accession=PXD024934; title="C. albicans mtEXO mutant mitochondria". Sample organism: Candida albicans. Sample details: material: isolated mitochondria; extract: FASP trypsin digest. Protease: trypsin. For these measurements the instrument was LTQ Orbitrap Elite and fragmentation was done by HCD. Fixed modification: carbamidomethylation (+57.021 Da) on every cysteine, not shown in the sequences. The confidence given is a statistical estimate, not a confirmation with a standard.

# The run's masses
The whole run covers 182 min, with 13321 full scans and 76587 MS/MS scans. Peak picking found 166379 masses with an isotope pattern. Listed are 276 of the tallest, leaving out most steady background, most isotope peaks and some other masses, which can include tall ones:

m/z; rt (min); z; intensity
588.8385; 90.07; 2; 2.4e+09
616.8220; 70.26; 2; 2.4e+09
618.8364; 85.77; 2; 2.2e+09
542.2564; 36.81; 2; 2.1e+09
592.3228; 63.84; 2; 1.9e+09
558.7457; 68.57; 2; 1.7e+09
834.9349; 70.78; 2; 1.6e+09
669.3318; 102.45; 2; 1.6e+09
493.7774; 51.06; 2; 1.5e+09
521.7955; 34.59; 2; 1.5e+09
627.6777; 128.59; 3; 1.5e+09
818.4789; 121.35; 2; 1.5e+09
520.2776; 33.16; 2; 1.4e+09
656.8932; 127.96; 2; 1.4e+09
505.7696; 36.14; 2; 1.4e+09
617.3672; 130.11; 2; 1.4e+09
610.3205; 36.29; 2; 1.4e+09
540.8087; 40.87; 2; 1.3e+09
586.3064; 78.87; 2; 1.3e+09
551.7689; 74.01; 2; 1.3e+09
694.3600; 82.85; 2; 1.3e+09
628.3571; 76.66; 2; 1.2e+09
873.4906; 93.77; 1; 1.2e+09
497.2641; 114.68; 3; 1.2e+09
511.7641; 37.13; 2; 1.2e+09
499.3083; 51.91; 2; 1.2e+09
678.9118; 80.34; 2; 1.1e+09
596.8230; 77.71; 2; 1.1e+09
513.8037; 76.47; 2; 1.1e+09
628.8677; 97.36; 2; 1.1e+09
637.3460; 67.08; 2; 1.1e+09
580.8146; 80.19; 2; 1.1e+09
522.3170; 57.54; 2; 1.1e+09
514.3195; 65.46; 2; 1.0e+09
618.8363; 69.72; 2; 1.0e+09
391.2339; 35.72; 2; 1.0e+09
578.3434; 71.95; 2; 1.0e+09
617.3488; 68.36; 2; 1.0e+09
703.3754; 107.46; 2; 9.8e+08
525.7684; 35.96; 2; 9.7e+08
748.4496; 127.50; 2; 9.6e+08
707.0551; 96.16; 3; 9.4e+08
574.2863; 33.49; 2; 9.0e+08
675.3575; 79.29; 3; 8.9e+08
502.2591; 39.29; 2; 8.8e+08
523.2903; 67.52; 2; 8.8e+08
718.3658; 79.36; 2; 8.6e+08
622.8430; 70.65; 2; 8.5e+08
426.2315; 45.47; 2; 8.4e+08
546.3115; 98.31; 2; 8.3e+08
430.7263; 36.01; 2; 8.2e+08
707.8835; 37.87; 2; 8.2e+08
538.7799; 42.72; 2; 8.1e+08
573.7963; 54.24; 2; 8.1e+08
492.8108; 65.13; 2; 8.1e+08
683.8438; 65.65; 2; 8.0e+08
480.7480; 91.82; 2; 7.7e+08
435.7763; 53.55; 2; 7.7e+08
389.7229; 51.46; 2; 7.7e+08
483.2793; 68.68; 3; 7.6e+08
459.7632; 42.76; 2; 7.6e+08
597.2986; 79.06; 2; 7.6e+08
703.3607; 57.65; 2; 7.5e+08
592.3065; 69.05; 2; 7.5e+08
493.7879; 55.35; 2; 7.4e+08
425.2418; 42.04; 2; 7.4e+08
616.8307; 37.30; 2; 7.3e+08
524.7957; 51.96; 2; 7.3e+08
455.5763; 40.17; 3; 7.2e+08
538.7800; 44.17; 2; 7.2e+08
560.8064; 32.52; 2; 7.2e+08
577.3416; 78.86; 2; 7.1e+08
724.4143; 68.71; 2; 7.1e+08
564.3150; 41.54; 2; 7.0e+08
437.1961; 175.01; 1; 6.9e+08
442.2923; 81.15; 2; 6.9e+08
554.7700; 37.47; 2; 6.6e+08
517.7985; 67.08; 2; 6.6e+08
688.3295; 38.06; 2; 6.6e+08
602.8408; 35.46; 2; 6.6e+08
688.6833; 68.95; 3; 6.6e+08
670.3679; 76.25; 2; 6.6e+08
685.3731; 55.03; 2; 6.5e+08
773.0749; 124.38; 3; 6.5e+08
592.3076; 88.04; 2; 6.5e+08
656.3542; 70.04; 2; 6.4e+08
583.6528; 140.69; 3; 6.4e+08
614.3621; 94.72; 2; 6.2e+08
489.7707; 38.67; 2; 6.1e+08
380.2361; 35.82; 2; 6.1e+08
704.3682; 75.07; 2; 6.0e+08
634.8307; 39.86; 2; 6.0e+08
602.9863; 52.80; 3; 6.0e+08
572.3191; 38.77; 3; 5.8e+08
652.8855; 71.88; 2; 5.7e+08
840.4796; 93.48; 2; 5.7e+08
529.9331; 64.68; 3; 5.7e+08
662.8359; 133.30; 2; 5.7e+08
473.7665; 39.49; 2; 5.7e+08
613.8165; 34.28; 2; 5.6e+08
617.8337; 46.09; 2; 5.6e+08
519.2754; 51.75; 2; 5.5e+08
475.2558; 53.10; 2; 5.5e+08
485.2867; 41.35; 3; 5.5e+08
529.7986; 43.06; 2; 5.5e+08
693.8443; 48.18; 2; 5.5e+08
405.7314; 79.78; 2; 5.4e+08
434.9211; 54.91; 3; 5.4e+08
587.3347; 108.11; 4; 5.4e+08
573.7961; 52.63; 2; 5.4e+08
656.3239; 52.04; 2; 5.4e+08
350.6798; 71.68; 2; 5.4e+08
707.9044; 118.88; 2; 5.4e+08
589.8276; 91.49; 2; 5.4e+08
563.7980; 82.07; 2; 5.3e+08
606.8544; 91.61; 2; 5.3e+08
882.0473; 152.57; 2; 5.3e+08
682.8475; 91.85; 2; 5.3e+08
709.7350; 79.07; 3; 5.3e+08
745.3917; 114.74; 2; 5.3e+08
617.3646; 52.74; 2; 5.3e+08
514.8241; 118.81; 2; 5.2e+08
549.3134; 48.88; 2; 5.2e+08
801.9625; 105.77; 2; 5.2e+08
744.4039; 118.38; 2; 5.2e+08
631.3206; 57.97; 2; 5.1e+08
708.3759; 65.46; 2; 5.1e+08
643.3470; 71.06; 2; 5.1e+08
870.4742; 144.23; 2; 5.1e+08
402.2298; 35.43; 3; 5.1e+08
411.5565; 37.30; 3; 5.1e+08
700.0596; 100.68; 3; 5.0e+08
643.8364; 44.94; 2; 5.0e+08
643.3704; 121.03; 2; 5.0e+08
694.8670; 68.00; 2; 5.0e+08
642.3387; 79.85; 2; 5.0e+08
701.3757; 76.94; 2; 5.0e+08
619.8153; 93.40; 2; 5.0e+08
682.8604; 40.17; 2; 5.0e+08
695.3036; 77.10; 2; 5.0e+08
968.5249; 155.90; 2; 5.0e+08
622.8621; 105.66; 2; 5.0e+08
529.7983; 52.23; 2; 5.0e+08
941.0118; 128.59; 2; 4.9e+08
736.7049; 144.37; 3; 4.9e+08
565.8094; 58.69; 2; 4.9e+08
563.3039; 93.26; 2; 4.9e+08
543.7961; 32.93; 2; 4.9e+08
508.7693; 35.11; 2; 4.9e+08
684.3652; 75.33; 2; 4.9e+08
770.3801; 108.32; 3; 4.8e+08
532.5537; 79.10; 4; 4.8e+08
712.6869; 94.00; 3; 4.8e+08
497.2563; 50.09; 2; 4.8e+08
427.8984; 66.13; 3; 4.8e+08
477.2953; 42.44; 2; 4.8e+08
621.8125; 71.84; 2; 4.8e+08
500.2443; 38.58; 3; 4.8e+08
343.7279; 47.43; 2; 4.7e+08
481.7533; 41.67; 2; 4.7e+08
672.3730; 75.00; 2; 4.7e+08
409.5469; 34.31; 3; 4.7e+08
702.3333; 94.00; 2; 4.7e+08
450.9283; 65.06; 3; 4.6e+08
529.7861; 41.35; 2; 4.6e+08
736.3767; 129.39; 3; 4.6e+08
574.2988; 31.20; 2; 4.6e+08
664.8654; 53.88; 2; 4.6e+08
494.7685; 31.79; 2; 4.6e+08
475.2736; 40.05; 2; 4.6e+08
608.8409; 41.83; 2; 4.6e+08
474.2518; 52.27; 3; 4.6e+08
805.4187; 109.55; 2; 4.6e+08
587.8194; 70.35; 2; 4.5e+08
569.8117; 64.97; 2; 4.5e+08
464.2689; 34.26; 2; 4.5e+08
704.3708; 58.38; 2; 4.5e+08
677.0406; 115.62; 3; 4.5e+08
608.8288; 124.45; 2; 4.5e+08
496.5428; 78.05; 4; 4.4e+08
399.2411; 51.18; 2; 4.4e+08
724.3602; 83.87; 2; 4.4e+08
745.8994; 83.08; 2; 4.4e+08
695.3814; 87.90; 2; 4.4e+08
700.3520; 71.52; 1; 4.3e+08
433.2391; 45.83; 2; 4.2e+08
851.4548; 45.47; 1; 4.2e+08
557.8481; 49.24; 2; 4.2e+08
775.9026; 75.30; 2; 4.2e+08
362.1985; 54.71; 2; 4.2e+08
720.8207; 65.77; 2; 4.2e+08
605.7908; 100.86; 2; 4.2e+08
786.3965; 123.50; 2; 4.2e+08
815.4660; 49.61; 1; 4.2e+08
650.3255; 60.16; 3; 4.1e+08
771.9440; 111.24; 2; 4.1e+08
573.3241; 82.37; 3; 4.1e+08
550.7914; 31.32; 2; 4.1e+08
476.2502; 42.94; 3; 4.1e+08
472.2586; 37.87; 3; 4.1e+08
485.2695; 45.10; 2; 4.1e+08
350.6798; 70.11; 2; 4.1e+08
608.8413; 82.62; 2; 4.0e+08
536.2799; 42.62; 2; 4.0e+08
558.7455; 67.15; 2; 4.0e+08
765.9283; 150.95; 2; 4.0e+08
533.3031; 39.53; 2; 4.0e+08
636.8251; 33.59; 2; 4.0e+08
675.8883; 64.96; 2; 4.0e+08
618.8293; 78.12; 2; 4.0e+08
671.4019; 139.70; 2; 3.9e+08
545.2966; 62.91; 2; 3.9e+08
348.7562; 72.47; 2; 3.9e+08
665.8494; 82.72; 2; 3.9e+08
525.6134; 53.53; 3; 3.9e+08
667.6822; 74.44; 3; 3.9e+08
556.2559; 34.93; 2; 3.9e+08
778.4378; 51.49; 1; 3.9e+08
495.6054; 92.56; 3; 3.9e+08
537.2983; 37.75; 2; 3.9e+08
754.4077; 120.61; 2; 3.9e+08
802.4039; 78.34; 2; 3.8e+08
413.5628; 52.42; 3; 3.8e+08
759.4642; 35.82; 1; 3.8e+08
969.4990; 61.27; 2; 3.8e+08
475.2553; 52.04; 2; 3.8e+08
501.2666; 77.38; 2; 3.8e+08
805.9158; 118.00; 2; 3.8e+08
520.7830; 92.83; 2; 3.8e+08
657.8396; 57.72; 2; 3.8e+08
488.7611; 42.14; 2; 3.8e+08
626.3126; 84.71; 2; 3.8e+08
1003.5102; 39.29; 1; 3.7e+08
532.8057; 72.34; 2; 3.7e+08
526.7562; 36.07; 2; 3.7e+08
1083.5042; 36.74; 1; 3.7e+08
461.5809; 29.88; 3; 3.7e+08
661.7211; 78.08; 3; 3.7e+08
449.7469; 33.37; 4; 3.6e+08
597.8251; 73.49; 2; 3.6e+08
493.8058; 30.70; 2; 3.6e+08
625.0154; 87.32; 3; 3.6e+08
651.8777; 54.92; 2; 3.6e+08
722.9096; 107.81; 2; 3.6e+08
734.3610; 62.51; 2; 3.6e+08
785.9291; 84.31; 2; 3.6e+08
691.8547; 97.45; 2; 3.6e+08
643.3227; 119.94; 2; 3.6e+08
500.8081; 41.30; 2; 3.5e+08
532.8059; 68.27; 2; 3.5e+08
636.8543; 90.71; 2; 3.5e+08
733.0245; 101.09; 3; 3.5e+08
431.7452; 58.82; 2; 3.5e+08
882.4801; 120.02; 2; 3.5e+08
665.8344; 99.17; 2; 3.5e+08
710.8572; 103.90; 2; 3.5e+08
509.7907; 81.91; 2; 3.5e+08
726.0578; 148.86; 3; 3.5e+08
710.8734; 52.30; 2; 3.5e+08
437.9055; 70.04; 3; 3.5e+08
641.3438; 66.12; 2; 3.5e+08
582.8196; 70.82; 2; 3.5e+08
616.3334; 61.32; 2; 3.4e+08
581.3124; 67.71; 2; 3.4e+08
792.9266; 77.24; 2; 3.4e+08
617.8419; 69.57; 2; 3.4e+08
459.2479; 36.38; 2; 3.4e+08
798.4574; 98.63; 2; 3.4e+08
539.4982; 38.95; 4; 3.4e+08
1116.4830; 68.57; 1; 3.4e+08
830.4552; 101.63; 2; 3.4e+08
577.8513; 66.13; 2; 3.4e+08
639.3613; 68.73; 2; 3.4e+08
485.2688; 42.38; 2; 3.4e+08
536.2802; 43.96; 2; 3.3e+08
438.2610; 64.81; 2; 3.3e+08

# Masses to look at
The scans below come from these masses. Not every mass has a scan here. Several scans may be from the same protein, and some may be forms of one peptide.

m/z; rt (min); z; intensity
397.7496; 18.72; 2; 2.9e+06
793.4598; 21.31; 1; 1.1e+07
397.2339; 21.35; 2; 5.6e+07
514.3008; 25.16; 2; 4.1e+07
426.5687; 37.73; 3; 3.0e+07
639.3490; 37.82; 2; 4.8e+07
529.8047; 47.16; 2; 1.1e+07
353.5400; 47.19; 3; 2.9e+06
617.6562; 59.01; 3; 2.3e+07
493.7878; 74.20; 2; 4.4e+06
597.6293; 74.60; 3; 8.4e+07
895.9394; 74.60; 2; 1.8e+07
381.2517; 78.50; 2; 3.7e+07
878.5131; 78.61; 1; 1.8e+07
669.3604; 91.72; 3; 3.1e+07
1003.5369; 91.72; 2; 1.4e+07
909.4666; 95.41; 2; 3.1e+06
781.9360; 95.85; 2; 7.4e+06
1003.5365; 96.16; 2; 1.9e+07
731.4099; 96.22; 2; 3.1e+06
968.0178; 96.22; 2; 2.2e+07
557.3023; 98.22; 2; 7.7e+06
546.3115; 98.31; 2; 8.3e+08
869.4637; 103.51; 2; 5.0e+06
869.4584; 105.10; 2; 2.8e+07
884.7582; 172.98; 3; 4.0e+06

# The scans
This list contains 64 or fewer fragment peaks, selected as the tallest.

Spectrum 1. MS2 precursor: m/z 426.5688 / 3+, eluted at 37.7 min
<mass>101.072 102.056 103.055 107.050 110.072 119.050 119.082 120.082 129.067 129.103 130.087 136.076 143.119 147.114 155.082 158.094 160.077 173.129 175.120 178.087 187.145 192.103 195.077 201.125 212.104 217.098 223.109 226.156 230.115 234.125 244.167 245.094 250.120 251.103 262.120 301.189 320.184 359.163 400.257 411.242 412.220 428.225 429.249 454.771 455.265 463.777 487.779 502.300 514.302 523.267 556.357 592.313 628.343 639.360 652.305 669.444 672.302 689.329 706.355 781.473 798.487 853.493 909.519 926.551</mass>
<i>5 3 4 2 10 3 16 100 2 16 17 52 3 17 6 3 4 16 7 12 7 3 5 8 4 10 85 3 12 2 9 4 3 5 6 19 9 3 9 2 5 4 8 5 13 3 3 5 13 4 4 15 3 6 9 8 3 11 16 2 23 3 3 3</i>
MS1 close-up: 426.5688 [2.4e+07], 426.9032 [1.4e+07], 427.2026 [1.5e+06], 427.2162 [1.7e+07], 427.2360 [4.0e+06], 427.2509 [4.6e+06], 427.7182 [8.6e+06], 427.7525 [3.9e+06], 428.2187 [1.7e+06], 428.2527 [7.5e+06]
Candidate: SYTQELRPGVK [99%]
Peak identities: a2 = 223.109, immonium Y = 136.076, y7 = 798.487, y1 = 147.114, y1-NH3 = 130.087, y1-H2O = 129.103, y8-NH3^2 = 455.265, y9^2 = 514.302, y4 = 400.257, y6 = 669.444, immonium Q = 101.072, y8-H2O^2 = 454.771, b2 = 251.103, y5 = 556.357, y8 = 926.551, y8-NH3 = 909.519, y8^2 = 463.777, immonium E = 102.056

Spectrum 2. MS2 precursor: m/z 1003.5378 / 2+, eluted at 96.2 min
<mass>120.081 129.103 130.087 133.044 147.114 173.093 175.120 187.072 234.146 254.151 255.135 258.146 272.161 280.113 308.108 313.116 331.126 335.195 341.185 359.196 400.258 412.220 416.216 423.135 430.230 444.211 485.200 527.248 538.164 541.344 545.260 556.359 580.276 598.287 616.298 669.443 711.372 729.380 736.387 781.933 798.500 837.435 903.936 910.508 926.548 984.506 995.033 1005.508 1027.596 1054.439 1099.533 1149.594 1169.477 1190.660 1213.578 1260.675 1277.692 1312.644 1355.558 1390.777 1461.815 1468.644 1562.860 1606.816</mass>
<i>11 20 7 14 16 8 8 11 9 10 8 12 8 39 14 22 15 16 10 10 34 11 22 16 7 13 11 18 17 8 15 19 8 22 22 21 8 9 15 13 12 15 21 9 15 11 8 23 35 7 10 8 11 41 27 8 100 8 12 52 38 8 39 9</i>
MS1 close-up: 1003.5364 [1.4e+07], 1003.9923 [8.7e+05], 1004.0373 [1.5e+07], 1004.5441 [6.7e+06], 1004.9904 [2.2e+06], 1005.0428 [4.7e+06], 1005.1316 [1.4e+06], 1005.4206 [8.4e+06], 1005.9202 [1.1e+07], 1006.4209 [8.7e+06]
Against scan 1, this peptide measures about 728.38 Da heavier. The peaks in common include scan 1's y1, y4, y5, y6 and y8.
Candidate: ADSGLTALSYTQELRPGVK [99%]
Peak identities: y11 = 1277.692, y12 = 1390.777, y10 = 1190.660, y14 = 1562.860, y13 = 1461.815, y9 = 1027.596, y4 = 400.258, a5 = 416.216, b7 = 616.298, b7-H2O = 598.287, b4-H2O = 313.116, y6 = 669.443, y1-H2O = 129.103, y5 = 556.359, b6-H2O = 527.248, y1 = 147.114, y8 = 926.548, b4 = 331.126, b6 = 545.260, b5 = 444.211, y14^2 = 781.933, SGL internal = 258.146, b2 = 187.072, PGV internal = 254.151, SGLT internal = 359.196, b8 = 729.380, y17^2 = 910.508, b15 = 1606.816, y11-NH3 = 1260.675, TA internal = 173.093, GLT internal = 272.161, b8-H2O = 711.372, y1-NH3 = 130.087

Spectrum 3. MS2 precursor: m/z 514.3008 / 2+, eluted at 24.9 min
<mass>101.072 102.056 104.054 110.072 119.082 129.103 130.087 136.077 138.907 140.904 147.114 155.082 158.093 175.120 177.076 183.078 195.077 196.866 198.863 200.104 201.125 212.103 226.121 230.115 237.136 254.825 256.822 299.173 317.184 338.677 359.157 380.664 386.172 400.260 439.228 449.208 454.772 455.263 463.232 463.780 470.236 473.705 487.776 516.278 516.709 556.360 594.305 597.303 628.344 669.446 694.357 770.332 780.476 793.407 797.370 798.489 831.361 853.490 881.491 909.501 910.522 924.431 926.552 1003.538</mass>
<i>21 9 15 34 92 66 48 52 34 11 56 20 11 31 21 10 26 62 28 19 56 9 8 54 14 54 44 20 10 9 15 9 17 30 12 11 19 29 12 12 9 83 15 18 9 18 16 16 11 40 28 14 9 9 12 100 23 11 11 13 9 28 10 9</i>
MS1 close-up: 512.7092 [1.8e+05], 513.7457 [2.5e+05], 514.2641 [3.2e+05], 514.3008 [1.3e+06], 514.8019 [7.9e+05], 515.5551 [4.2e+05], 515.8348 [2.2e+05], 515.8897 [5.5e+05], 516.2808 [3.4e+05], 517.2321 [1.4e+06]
Relative to scan 1, the neutral mass is about 250.10 Da lighter. Shared peaks include that scan's y1, y4, y5, y6, y7, y8 and y8^2.
Candidate: TQELRPGVK [99%]
Peak identities: y7 = 798.489, y1-H2O = 129.103, y1 = 147.114, b2 = 230.115, y1-NH3 = 130.087, y6 = 669.446, y4 = 400.260, y8-NH3^2 = 455.263, immonium Q = 101.072, y8-H2O^2 = 454.772, y5 = 556.360, b3 = 359.157, y8^2 = 463.780, b8 = 881.491, a8 = 853.490, b5 = 628.344, y8 = 926.552, immonium E = 102.056, b2-H2O = 212.103, y7-H2O = 780.476

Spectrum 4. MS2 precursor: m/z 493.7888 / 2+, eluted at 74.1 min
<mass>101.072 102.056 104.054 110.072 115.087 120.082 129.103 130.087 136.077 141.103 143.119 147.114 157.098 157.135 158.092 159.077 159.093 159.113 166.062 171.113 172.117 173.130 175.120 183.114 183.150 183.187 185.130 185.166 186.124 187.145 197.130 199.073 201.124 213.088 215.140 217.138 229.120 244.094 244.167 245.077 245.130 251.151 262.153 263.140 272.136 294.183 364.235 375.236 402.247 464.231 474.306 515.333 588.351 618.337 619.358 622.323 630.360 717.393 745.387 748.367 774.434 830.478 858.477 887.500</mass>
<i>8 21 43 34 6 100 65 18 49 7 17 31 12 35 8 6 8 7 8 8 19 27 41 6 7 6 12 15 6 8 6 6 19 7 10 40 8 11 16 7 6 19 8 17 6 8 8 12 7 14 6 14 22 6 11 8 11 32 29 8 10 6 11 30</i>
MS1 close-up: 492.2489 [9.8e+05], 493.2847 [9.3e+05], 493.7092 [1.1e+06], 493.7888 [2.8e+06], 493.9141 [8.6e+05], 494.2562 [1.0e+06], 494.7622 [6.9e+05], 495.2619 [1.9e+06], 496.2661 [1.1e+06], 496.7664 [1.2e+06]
Candidate: VGIENVLSR [99%]
Peak identities: a2 = 129.103, y1 = 175.120, y6 = 717.393, y8 = 887.500, y5 = 588.351, immonium E = 102.056, b2 = 157.098, y3 = 375.236, y1-NH3 = 158.092, y2 = 262.153, y7 = 830.478, y4 = 474.306

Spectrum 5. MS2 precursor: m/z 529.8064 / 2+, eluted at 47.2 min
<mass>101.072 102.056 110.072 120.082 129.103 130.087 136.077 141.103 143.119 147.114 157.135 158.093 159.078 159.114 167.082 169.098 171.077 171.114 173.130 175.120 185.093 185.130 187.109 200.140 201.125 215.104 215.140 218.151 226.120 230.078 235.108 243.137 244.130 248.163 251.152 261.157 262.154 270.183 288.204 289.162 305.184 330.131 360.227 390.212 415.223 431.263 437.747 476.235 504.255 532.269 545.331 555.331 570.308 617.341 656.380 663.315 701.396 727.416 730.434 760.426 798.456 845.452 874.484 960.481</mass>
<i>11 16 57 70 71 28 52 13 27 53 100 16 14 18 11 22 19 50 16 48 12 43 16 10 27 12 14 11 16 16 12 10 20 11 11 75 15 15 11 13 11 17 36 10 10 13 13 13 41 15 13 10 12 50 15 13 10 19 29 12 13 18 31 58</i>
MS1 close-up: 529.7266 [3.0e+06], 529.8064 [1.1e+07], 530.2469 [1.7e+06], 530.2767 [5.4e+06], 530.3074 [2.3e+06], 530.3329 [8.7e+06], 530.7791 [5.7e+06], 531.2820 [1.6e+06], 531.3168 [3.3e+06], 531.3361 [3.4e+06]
Candidate: AIFATHLASK [90%]; AIFATHLSAK [10%]
Peak identities for the leading candidate: a2 = 157.135, y1-H2O = 129.103, immonium F = 120.082, immonium H = 110.072, y1 = 147.114, b2 = 185.130, y8 = 874.484, y1-NH3 = 130.087, y7 = 727.416, y6 = 656.380, y8^2 = 437.747, y3 = 305.184, y5 = 555.331

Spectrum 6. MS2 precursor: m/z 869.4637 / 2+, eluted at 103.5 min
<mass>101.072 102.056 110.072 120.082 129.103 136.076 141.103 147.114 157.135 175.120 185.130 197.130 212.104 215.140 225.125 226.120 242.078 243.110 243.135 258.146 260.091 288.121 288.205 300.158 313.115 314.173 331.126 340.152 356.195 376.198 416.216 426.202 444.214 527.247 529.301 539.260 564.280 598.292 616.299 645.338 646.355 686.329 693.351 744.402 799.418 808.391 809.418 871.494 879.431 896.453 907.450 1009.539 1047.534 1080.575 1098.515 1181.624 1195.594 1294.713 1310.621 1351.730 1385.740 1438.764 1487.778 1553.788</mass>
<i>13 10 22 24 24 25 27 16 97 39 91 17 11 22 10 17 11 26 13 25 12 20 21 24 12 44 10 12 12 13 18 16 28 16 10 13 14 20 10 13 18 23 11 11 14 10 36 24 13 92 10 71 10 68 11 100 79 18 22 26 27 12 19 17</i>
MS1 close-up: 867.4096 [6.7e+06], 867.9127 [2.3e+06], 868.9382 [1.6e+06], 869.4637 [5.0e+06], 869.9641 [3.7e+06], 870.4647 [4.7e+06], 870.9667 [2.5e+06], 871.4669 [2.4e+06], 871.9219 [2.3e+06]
Candidate: IADSGLTALSYTQELR [99%]
Peak identities: y10 = 1181.624, a2 = 157.135, y7 = 896.453, b2 = 185.130, y8 = 1009.539, y9 = 1080.575, y1 = 175.120, y6 = 809.418, b5 = 444.214, y12 = 1351.730, SGL internal = 258.146, immonium Y = 136.076, b3 = 300.158, LT internal = 215.140, y2 = 288.205, y5 = 646.355, y11 = 1294.713, a5 = 416.216, LT-H2O internal = 197.130, y14 = 1553.788, b5-H2O = 426.202, immonium Q = 101.072, EL internal = 243.135, y7-NH3 = 879.431, DSG internal = 260.091, y13 = 1438.764, DSG-H2O internal = 242.078, ADSG internal = 331.126, EL-H2O internal = 225.125, immonium E = 102.056

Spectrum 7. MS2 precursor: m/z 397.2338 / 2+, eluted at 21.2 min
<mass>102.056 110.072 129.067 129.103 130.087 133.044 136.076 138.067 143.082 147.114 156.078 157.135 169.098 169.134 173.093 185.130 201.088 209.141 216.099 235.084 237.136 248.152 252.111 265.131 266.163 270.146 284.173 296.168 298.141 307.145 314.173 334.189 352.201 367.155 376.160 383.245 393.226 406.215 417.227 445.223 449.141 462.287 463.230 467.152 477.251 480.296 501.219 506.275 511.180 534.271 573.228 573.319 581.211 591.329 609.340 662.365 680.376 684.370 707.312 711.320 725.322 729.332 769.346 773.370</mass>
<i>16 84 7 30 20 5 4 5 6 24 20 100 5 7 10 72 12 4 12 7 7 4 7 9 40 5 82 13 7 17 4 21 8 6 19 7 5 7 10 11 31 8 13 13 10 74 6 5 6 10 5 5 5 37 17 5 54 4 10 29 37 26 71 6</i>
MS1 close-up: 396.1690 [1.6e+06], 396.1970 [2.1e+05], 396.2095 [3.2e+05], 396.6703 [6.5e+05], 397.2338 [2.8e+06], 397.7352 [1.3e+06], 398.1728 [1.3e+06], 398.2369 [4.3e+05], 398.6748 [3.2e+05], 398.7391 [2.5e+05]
Candidate: LAEPVHK [99%]
Peak identities: a2 = 157.135, immonium H = 110.072, y2 = 284.173, y4 = 480.296, b2 = 185.130, y6 = 680.376, y2-H2O = 266.163, y5-H2O = 591.329, y1-H2O = 129.103, y1 = 147.114, PVH internal = 334.189, y1-NH3 = 130.087, y5 = 609.340, immonium E = 102.056, y5-H2O^2 = 296.168, EPVH internal = 463.230, AE internal = 201.088, AE-CO internal = 173.093, y4-H2O = 462.287, y3 = 383.245, VH internal = 237.136, AEP internal = 298.141, y6-H2O = 662.365, VH-CO internal = 209.141, b3 = 314.173

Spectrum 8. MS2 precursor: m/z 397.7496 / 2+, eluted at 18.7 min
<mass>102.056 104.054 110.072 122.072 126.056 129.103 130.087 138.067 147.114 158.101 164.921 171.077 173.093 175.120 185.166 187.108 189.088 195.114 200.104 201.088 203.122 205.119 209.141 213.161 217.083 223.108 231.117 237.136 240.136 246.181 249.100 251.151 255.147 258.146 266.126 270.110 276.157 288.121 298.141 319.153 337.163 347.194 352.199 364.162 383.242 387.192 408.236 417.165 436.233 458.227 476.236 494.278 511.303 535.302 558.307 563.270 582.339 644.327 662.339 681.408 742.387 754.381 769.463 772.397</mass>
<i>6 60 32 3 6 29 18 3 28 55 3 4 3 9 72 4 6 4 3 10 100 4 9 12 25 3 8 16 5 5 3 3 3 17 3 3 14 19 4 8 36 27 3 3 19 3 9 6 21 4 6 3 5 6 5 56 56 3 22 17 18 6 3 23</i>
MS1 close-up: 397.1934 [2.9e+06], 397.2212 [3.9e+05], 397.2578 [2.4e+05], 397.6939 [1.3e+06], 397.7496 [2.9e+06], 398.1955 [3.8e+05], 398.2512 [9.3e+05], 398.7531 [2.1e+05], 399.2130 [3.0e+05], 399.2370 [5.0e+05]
Candidate: LVAQHVK [98%]
Peak identities: a2 = 185.166, y5 = 582.339, AQH internal = 337.163, immonium H = 110.072, y1-H2O = 129.103, y1 = 147.114, VAQH internal = 436.233, y3 = 383.242, y1-NH3 = 130.087, y6 = 681.408, b2 = 213.161, y2 = 246.181, y4 = 511.303, y4-NH3 = 494.278
Likely also present: MVSEAEK [z=2] - b2 = 231.117, y2 = 276.157, y3 = 347.194, y4 = 476.236, y5 = 563.270, y6 = 662.339

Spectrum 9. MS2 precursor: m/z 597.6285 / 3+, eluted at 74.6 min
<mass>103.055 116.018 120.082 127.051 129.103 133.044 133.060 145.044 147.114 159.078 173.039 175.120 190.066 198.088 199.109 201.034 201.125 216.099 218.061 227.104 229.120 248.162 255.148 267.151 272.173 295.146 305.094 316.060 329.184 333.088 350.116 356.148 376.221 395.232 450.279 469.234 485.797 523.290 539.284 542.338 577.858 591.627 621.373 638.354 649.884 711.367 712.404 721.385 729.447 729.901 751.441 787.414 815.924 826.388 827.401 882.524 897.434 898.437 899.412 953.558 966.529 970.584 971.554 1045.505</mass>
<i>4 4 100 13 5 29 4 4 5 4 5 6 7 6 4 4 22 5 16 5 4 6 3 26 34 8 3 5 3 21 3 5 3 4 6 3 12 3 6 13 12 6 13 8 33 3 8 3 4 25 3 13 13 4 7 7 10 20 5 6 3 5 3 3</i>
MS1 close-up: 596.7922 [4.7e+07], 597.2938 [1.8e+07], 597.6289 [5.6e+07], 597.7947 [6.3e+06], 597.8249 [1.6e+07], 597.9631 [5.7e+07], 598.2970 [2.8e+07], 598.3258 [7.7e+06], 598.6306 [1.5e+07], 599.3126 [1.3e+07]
Candidate: CGDCGSALAGISTLRPR [99%]
Peak identities: y2 = 272.173, y13^2 = 649.884, a1 = 133.044, y14^2 = 729.901, IS internal = 201.125, b3 = 333.088, b2 = 218.061, y15^2 = 787.414, y16^2 = 815.924, y12^2 = 621.373, y10^2 = 542.338, y11^2 = 577.858, y9^2 = 485.797, a2 = 190.066, y8-NH3 = 882.524, parent-H2O^3 = 591.627, y9-NH3 = 953.558, GSA-H2O internal = 198.088, y8^2 = 450.279, y1 = 175.120, GSA internal = 216.099, y9 = 970.584, y6 = 729.447, SA internal = 159.078, a3 = 305.094, y14-NH3^2 = 721.385, y2-NH3 = 255.148, GSAL internal = 329.184
Likely also present: FFADSTGAFTK [z=2] - y1 = 147.114, y2 = 248.162, b2 = 295.146, y3 = 395.232, y5 = 523.290, y7 = 711.367, y9 = 897.434

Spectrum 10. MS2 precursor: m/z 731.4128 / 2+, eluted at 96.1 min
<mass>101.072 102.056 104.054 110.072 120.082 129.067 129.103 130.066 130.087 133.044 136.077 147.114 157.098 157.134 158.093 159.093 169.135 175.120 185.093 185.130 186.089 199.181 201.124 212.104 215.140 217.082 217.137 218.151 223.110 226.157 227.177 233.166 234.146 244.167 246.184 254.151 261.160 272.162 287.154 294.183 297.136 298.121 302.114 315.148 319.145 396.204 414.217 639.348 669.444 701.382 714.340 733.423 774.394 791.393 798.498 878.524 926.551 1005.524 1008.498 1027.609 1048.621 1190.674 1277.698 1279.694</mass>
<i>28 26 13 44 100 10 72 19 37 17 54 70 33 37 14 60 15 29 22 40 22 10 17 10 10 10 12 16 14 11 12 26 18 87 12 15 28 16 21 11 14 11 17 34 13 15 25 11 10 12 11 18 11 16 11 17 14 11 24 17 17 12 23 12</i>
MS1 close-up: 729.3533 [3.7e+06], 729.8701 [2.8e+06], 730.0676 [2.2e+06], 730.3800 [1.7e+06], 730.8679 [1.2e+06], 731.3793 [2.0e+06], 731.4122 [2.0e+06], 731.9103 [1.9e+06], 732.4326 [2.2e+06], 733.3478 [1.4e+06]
Compared with scan 1, this peptide measures about 184.13 Da heavier. Recurring here: scan 1's y1, y6, y7 and y8.
Candidate: ALSYTQELRPGVK [99%]
Peak identities: a3 = 244.167, y1-H2O = 129.103, y1 = 147.114, immonium Y = 136.077, b2 = 185.130, y1-NH3 = 130.087, a2 = 157.134, immonium Q = 101.072, immonium E = 102.056, y11 = 1277.698, y9 = 1027.609, b3 = 272.162, b3-H2O = 254.151, y8 = 926.551, y10 = 1190.674, y2 = 246.184, y7 = 798.498, y11^2 = 639.348, y6 = 669.444

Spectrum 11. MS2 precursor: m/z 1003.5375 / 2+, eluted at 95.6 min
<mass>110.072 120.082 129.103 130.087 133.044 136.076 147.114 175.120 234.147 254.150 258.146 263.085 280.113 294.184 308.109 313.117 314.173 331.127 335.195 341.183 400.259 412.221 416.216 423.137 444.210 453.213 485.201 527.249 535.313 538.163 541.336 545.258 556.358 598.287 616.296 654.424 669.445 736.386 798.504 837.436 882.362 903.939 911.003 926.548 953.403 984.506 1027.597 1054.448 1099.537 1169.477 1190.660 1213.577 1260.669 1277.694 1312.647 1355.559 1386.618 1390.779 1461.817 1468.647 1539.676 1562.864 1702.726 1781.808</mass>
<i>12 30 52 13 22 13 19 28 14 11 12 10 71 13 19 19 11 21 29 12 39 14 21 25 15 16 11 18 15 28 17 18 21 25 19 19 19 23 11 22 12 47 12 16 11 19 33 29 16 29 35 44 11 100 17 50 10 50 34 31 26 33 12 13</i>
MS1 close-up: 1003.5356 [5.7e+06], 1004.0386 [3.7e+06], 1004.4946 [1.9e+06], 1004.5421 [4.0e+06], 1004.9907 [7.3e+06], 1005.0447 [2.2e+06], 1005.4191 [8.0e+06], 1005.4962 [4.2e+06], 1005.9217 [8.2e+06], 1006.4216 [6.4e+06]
The same precursor as scan 2. The peaks in common include scan 2's y6, y8, y9, y10, y11, y12, y13 and y14.
Candidate: ADSGLTALSYTQELRPGVK [99%]
Peak identities: y11 = 1277.694, y1-H2O = 129.103, y12 = 1390.779, y4 = 400.259, y10 = 1190.660, y13 = 1461.817, y14 = 1562.864, y9 = 1027.597, b7-H2O = 598.287, b4 = 331.127, y5 = 556.358, a5 = 416.216, y1 = 147.114, b7 = 616.296, b4-H2O = 313.117, y6 = 669.445, b6-H2O = 527.249, b6 = 545.258, y8 = 926.548, b5 = 444.210, y1-NH3 = 130.087, immonium Y = 136.076, SGL internal = 258.146, PGV internal = 254.150, y11-NH3 = 1260.669

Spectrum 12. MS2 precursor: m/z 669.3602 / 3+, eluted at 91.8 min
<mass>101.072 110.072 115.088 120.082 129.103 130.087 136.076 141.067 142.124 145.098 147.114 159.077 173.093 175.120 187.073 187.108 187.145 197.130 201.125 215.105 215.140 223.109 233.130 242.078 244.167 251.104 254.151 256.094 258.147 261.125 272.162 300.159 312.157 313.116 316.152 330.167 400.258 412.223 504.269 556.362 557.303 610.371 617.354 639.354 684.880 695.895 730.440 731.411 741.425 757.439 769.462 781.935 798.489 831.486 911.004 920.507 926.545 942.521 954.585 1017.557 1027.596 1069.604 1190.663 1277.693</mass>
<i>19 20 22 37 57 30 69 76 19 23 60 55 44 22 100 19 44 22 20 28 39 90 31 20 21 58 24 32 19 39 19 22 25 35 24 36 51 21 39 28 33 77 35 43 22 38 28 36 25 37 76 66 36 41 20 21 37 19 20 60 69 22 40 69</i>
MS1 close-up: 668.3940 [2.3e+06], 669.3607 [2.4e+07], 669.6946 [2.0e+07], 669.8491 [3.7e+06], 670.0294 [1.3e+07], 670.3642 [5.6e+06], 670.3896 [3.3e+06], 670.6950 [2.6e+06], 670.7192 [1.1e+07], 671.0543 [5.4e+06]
Same neutral mass as scan 11, at another charge, but 4 min earlier. Recurring here: that scan's y1, y4, y5, y8, y9, y10 and y11.
Candidate: ADSGLTALSYTQELRPGVK [99%]
Peak identities: b2 = 187.073, y11 = 1277.693, immonium Y = 136.076, y9 = 1027.596, y14^2 = 781.935, y1 = 147.114, y1-H2O = 129.103, a2 = 159.077, y4 = 400.258, y11^2 = 639.354, y10 = 1190.663, y12^2 = 695.895, y8 = 926.545, y13^2 = 731.411, y7 = 798.489, b4-H2O = 313.116, b3-H2O = 256.094, y1-NH3 = 130.087, y5 = 556.362, PGV internal = 254.151, immonium Q = 101.072, GLT internal = 272.162, SGL internal = 258.147

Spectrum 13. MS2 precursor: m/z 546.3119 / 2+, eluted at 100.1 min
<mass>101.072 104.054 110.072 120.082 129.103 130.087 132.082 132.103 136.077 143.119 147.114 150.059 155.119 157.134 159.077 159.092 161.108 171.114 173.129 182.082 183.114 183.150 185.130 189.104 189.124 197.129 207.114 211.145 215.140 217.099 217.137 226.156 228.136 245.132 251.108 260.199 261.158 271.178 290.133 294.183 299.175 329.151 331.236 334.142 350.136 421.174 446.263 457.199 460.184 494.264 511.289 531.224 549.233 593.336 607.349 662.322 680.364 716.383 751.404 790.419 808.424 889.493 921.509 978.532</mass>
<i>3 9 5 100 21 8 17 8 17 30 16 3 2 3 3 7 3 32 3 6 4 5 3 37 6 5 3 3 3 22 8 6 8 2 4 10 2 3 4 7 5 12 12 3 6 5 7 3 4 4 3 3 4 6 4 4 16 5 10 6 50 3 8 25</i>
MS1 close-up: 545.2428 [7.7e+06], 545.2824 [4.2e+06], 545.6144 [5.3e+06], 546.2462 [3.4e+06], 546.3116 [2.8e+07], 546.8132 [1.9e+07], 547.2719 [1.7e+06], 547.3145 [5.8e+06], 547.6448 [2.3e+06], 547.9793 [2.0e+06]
Candidate: LGLGASFDALK [99%]
Peak identities: immonium F = 120.082, y8 = 808.424, b2 = 171.114, a2 = 143.119, y10 = 978.532, y1-H2O = 129.103, y1 = 147.114, y6 = 680.364, y3 = 331.236, y7 = 751.404, y2 = 260.199, y9 = 921.509, GLG internal = 228.136, y1-NH3 = 130.087, y4 = 446.263, SFD internal = 350.136, y8-H2O = 790.419, y5 = 593.336, ASFD internal = 421.174, GLGA internal = 299.175, AS internal = 159.077, FDA internal = 334.142, AL-CO internal = 157.134, AL internal = 185.130

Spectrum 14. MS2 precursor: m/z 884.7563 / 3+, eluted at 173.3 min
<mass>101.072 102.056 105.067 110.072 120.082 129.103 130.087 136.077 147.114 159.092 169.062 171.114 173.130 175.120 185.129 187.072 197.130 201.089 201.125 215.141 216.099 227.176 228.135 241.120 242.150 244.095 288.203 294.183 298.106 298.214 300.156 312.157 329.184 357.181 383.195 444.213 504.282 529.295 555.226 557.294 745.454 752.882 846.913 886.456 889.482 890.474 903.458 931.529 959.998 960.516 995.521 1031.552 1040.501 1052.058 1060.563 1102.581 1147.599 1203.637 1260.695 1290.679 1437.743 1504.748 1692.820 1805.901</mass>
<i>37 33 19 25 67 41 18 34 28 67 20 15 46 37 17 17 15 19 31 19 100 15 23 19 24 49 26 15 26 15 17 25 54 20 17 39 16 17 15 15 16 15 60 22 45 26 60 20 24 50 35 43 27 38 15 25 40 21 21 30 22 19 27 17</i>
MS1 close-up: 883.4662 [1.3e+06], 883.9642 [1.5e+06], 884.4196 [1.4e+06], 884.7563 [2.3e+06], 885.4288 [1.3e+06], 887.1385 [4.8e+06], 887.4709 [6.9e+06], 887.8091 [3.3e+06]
Candidate: unidentified

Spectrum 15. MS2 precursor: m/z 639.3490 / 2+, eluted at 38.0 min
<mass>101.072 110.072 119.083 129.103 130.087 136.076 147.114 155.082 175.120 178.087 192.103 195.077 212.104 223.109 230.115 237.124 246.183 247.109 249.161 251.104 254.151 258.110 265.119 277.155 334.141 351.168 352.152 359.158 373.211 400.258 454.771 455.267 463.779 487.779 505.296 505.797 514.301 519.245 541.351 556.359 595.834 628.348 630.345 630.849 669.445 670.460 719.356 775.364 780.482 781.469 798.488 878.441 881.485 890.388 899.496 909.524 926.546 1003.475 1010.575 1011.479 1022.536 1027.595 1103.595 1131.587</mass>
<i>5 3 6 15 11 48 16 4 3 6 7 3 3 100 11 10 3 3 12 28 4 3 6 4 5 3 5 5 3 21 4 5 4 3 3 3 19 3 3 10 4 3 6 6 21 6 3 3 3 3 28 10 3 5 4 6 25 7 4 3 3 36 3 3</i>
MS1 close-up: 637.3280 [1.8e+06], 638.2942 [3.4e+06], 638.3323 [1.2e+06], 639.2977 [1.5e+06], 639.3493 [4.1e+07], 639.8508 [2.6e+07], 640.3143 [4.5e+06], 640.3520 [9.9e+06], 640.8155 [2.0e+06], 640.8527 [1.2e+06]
Same neutral mass as scan 1, at another charge and at about the same time. Shared peaks include that scan's y1, y4, y5, y6, y7, y8, y8^2 and y9^2.
Candidate: SYTQELRPGVK [99%]
Peak identities: a2 = 223.109, immonium Y = 136.076, y9 = 1027.595, b2 = 251.104, y7 = 798.488, y8 = 926.546, y6 = 669.445, y4 = 400.258, y9^2 = 514.301, y1 = 147.114, y1-H2O = 129.103, y1-NH3 = 130.087, TQ internal = 230.115, y5 = 556.359, YT-CO internal = 237.124, b7 = 878.441, y8-NH3 = 909.524, parent-H2O^2 iso1 = 630.849, parent-H2O^2 = 630.345, YT internal = 265.119, b3 = 352.152, immonium Q = 101.072, b3-H2O = 334.141, y8-NH3^2 = 455.267, TQE internal = 359.158, y10^2 = 595.834, y8^2 = 463.779, y9-NH3 = 1010.575, y8-H2O^2 = 454.771, PGV internal = 254.151, PG internal = 155.082, y7-H2O = 780.482, y9-H2O^2 iso1 = 505.797, YT-H2O internal = 247.109, y9-H2O^2 = 505.296, a10 = 1103.595, TQ-H2O internal = 212.104, y7-NH3 = 781.469, QE internal = 258.110, y2 = 246.183, b10 = 1131.587

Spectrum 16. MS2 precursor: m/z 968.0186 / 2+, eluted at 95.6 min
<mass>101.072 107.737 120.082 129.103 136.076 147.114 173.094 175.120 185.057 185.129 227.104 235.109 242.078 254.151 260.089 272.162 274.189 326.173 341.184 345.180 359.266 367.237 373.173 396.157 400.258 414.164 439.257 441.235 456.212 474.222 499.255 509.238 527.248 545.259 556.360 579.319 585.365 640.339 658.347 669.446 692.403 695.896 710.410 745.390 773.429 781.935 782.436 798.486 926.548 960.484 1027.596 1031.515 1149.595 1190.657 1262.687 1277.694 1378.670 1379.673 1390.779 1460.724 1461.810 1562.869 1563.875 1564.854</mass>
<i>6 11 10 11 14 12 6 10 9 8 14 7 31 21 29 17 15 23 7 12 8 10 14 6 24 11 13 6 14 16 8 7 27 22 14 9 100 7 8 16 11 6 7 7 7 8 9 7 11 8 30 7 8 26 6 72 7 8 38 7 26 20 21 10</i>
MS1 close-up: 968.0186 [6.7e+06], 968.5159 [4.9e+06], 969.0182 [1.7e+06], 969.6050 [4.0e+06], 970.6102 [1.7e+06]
Compared with scan 12, this peptide measures about 71.04 Da lighter. The peaks in common include that scan's y5, y7, y8, y9, y10, y11, y12^2 and y14^2.
Candidate: DSGLTALSYTQELRPGVK [99%]
Peak identities: y11 = 1277.694, y12 = 1390.779, b3-H2O = 242.078, y9 = 1027.596, b3 = 260.089, b6-H2O = 527.248, y13 = 1461.810, y10 = 1190.657, y4 = 400.258, b6 = 545.259, y14 iso1 = 1563.875, PGV internal = 254.151, y14 = 1562.869, GLT internal = 272.162, b5 = 474.222, y6 = 669.446, b5-H2O = 456.212, immonium Y = 136.076, y5 = 556.360, b4 = 373.173, y1 = 147.114, a4 = 345.180, y8 = 926.548, y1-H2O = 129.103, b2-H2O = 185.057, y14^2 iso1 = 782.436, b7 = 658.347, y14^2 = 781.935, b13 = 1379.673, AL internal = 185.129, y7 = 798.486, b7-H2O = 640.339, y14-NH3^2 = 773.429, immonium Q = 101.072, TA internal = 173.094, y12^2 = 695.896

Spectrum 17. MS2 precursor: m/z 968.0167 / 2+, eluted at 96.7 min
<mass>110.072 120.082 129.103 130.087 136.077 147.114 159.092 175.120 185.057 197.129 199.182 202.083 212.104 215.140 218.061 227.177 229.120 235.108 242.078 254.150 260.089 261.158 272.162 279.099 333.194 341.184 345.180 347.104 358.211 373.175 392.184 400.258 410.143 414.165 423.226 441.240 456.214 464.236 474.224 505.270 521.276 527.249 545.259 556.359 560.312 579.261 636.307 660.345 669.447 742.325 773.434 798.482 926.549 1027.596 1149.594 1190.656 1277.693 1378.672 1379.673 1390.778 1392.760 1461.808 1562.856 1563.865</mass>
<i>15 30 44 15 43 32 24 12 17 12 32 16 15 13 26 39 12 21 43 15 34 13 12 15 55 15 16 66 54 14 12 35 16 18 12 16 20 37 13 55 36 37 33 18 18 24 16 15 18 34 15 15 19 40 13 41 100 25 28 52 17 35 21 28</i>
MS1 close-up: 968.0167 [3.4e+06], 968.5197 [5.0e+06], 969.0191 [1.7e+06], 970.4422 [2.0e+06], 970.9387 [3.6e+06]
The same precursor as scan 16. Shared peaks include that scan's y7, y8, y9, y10, y11, y12, y13 and y14.
Candidate: DSGLTALSYTQELRPGVK [99%]
Peak identities: y11 = 1277.693, y12 = 1390.778, y1-H2O = 129.103, immonium Y = 136.077, b3-H2O = 242.078, y10 = 1190.656, y9 = 1027.596, b6-H2O = 527.249, y4 = 400.258, y13 = 1461.808, b3 = 260.089, b6 = 545.259, y1 = 147.114, y14 iso1 = 1563.865, b13 = 1379.673, y14 = 1562.856, b5-H2O = 456.214, y8 = 926.549, y6 = 669.447, y5 = 556.359, b2-H2O = 185.057, a4 = 345.180, y7 = 798.482, PGV internal = 254.150, y1-NH3 = 130.087, b4 = 373.175, b5 = 474.224, LT internal = 215.140, LT-H2O internal = 197.129, GLT internal = 272.162

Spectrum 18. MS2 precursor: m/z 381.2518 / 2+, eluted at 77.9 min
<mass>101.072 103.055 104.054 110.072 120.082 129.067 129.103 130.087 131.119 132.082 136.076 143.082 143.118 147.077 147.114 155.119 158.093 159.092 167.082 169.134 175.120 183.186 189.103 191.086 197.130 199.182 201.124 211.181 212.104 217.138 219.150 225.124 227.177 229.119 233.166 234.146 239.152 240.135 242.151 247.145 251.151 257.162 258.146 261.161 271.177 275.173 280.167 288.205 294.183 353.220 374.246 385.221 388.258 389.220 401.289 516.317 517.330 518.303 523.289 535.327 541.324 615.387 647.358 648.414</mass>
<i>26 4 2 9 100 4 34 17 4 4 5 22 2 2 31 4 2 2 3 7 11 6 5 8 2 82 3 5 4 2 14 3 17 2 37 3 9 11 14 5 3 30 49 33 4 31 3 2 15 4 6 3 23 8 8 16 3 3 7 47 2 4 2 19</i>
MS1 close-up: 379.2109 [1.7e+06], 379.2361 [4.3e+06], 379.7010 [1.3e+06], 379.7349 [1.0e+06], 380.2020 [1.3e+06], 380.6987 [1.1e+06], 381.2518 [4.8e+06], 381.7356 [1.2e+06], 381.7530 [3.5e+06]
Candidate: unidentified

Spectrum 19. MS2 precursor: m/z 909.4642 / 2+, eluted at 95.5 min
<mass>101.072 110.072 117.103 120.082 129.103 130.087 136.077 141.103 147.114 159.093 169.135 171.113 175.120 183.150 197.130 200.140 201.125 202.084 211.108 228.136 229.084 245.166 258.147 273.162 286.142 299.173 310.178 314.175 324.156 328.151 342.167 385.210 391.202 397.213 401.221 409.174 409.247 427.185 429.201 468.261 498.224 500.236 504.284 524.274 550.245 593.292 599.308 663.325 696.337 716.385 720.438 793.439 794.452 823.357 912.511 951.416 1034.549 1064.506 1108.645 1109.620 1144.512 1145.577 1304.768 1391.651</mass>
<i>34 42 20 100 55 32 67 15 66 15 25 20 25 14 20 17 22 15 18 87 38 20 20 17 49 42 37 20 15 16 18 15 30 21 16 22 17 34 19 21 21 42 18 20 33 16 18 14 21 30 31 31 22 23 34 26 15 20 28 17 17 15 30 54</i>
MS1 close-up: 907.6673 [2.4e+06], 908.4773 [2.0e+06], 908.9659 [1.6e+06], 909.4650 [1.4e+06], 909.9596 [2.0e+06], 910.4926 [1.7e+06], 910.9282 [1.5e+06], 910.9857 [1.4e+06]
Candidate: VQAYSSFGEQPLISYK via the M+1 peak [85%]; other [15%]
Peak identities: immonium F = 120.082, b2 = 228.136, immonium Y = 136.077, y1 = 147.114, y1-H2O = 129.103, b3 = 299.173, y2 = 310.178, immonium Q = 101.072, y1-NH3 = 130.087, y6 = 720.438, AYSS internal = 409.174, y3 = 397.213, b2-NH3 = 211.108, a2 = 200.140, y9 = 1034.549

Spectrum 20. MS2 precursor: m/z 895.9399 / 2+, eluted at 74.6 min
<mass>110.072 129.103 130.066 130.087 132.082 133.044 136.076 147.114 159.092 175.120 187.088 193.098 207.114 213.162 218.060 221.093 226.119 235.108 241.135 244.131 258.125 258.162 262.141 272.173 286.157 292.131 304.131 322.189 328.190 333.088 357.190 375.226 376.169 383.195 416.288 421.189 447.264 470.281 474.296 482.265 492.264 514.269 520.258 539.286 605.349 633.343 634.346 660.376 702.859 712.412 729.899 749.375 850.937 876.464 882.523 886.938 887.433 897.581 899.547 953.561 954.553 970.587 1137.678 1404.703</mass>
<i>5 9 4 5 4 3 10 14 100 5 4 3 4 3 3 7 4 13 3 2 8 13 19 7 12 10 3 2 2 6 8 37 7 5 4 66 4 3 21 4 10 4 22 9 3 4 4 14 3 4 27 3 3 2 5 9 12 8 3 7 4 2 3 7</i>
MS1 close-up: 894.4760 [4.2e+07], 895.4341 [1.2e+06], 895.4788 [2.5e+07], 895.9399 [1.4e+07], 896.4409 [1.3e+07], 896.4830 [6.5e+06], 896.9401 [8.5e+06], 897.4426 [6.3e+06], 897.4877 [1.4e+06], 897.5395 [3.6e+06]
The same neutral mass as scan 9, at another charge and at about the same time. Recurring here: that scan's b2, b3, y1, y2, y9 and y14^2.
Candidate: CGDCGSALAGISTLRPR [90%]
Peak identities: y14^2 = 729.899, parent-NH3^2 = 887.433, parent-H2O^2 = 886.938, y2 = 272.173, y9-NH3 = 953.561, b3 = 333.088, y1 = 175.120, y8-NH3 = 882.523, y6-NH3 = 712.412, y8 = 899.547, b2 = 218.060, a1 = 133.044, y11-NH3 = 1137.678, y9 = 970.587

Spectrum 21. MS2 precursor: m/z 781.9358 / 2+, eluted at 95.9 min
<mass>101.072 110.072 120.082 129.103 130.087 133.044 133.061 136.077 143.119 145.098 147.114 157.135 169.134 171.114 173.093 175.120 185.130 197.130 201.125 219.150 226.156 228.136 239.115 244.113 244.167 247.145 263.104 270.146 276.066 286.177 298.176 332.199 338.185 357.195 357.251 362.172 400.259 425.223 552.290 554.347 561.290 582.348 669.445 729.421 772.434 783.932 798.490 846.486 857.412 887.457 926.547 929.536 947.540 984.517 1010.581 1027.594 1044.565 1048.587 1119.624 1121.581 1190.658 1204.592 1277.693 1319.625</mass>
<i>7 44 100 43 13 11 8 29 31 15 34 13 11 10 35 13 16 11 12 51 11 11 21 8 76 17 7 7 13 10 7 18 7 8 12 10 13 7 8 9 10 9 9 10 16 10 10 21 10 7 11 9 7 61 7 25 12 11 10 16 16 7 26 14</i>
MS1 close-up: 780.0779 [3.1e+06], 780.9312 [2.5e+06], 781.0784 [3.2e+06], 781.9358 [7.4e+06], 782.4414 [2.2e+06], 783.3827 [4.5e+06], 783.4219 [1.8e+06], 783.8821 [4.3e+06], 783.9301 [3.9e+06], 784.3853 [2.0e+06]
Relative to scan 10, this peptide measures about 101.05 Da heavier. The peaks in common include scan 10's y1, y6, y7, y8, y9, y10 and y11. Moved by the same mass: that scan's b2 to 286.177 (b3 here).
Candidate: TALSYTQELRPGVK [99%]
Peak identities: y1-H2O = 129.103, b2 = 173.093, y1 = 147.114, immonium Y = 136.077, y11 = 1277.693, y9 = 1027.594, y10 = 1190.658, a2 = 145.098, y1-NH3 = 130.087, y4 = 400.259, y8 = 926.547, b3 = 286.177, y7 = 798.490, y6 = 669.445, immonium Q = 101.072

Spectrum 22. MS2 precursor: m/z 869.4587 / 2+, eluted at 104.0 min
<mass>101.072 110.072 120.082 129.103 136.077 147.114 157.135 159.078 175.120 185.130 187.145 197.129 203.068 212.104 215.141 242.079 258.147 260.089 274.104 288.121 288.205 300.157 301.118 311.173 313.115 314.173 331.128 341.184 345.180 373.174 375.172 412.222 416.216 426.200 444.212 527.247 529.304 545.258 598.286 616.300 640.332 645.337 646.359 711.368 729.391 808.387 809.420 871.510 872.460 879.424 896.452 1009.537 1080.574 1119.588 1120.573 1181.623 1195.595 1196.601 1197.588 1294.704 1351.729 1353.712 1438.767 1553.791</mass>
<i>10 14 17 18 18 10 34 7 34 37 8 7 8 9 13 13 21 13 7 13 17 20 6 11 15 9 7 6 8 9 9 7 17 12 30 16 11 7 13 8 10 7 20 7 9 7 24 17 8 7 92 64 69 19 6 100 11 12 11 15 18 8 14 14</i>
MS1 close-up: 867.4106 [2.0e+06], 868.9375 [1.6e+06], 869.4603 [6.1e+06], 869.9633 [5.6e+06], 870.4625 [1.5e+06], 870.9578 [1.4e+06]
Same precursor as scan 6. Recurring here: scan 6's y7, y8, y9, y10, y11, y12, y13 and y14.
Candidate: IADSGLTALSYTQELR [99%]
Peak identities: y10 = 1181.623, y7 = 896.452, y9 = 1080.574, y8 = 1009.537, b2 = 185.130, a2 = 157.135, y1 = 175.120, b5 = 444.212, y6 = 809.420, SGL internal = 258.147, b3 = 300.157, y5 = 646.359, y12 = 1351.729, immonium Y = 136.077, y2 = 288.205, a5 = 416.216, y11 = 1294.704, y13 = 1438.767, y14 = 1553.791, LT internal = 215.141, DSG-H2O internal = 242.079, DSG internal = 260.089, b5-H2O = 426.200, b7-H2O = 640.332, immonium Q = 101.072, DSGL internal = 373.174, LT-CO internal = 187.145, DS internal = 203.068, b8-H2O = 711.368, ADS internal = 274.104, LT-H2O internal = 197.129, ADSG internal = 331.128, y7-NH3 = 879.424

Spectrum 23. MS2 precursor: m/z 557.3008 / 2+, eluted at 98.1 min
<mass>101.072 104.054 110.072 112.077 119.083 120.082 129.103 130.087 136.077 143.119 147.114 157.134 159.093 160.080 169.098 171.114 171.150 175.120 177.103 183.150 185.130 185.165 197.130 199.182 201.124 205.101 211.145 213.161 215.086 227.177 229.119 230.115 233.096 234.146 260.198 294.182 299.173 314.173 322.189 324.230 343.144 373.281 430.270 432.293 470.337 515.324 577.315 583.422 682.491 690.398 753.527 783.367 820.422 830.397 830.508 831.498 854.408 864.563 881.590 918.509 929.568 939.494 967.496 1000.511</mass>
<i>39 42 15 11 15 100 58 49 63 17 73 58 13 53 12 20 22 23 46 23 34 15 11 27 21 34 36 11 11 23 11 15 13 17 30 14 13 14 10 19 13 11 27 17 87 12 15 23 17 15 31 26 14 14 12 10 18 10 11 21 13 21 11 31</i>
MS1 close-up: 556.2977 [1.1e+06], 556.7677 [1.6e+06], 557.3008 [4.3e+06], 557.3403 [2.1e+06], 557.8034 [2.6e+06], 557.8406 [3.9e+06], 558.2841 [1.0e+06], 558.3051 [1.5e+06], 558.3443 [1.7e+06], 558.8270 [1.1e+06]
Compared with scan 13, the neutral mass is about 21.98 Da heavier. Shared peaks include that scan's b2, y1 and y2. Shifted by that mass: that scan's y10 to 1000.511.
Candidate: LGLGASFDALK plus a sodium ion in place of a proton (+21.982 Da), site not determined [90%]
Peak identities: immonium F = 120.082, y1 = 147.114, y1-H2O = 129.103, y1-NH3 = 130.087, y10 = 1000.511, y2 = 260.198, b8 = 783.367, a10 = 939.494, b2 = 171.114, b9 = 854.408, a2 = 143.119, GLGA internal = 299.173, b10 = 967.496

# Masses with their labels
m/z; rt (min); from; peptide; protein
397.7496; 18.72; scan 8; LVAQHVK; RPL34B
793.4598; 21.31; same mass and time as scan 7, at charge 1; LAEPVHK; POR1
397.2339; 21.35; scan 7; LAEPVHK; POR1
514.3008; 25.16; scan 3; TQELRPGVK; POR1
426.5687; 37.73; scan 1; SYTQELRPGVK; POR1
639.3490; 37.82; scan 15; SYTQELRPGVK; POR1
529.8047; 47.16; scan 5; AIFATHLASK; GDH2
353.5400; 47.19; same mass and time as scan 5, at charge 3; AIFATHLASK; GDH2
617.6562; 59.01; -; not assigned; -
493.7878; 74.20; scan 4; VGIENVLSR; GDH2
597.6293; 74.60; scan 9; CGDCGSALAGISTLRPR; RPL34B
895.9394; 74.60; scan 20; CGDCGSALAGISTLRPR; RPL34B
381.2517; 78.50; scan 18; not assigned; -
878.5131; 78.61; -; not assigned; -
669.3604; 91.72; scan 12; ADSGLTALSYTQELRPGVK; POR1
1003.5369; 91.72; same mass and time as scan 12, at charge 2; ADSGLTALSYTQELRPGVK; POR1
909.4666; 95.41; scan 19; VQAYSSFGEQPLISYK via the M+1 peak; GDH2
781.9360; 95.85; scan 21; TALSYTQELRPGVK; POR1
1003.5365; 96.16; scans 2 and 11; ADSGLTALSYTQELRPGVK; POR1
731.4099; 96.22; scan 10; ALSYTQELRPGVK; POR1
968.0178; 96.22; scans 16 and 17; DSGLTALSYTQELRPGVK; POR1
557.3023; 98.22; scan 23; LGLGASFDALK with a sodium ion in place of a proton (+21.982 Da); the site is not settled; POR1
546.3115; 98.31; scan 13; LGLGASFDALK; POR1
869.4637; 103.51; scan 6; IADSGLTALSYTQELR; POR1
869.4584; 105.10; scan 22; IADSGLTALSYTQELR; POR1
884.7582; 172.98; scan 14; not assigned; -

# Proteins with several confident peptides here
- Scans 1, 2, 3, 6, 7, 10, 11, 12, 13, 15, 16, 17, 21, 22 and 23: 9 peptides of Mitochondrial outer membrane protein porin (POR1, P83781). These scans cover residues 236-273 of its 282 residues.
- Scans 4, 5 and 19: 3 peptides of NAD-specific glutamate dehydrogenase (GDH2, A0A1D8PI00). These scans cover residues 100-115, 998-1006 and 1014-1023 of its 1056 residues.
- Scans 8, 9 and 20: 2 peptides of Large ribosomal subunit protein eL34 (RPL34B, A0A1D8PDZ1). These scans cover residues 30-36 and 44-60 of its 122 residues.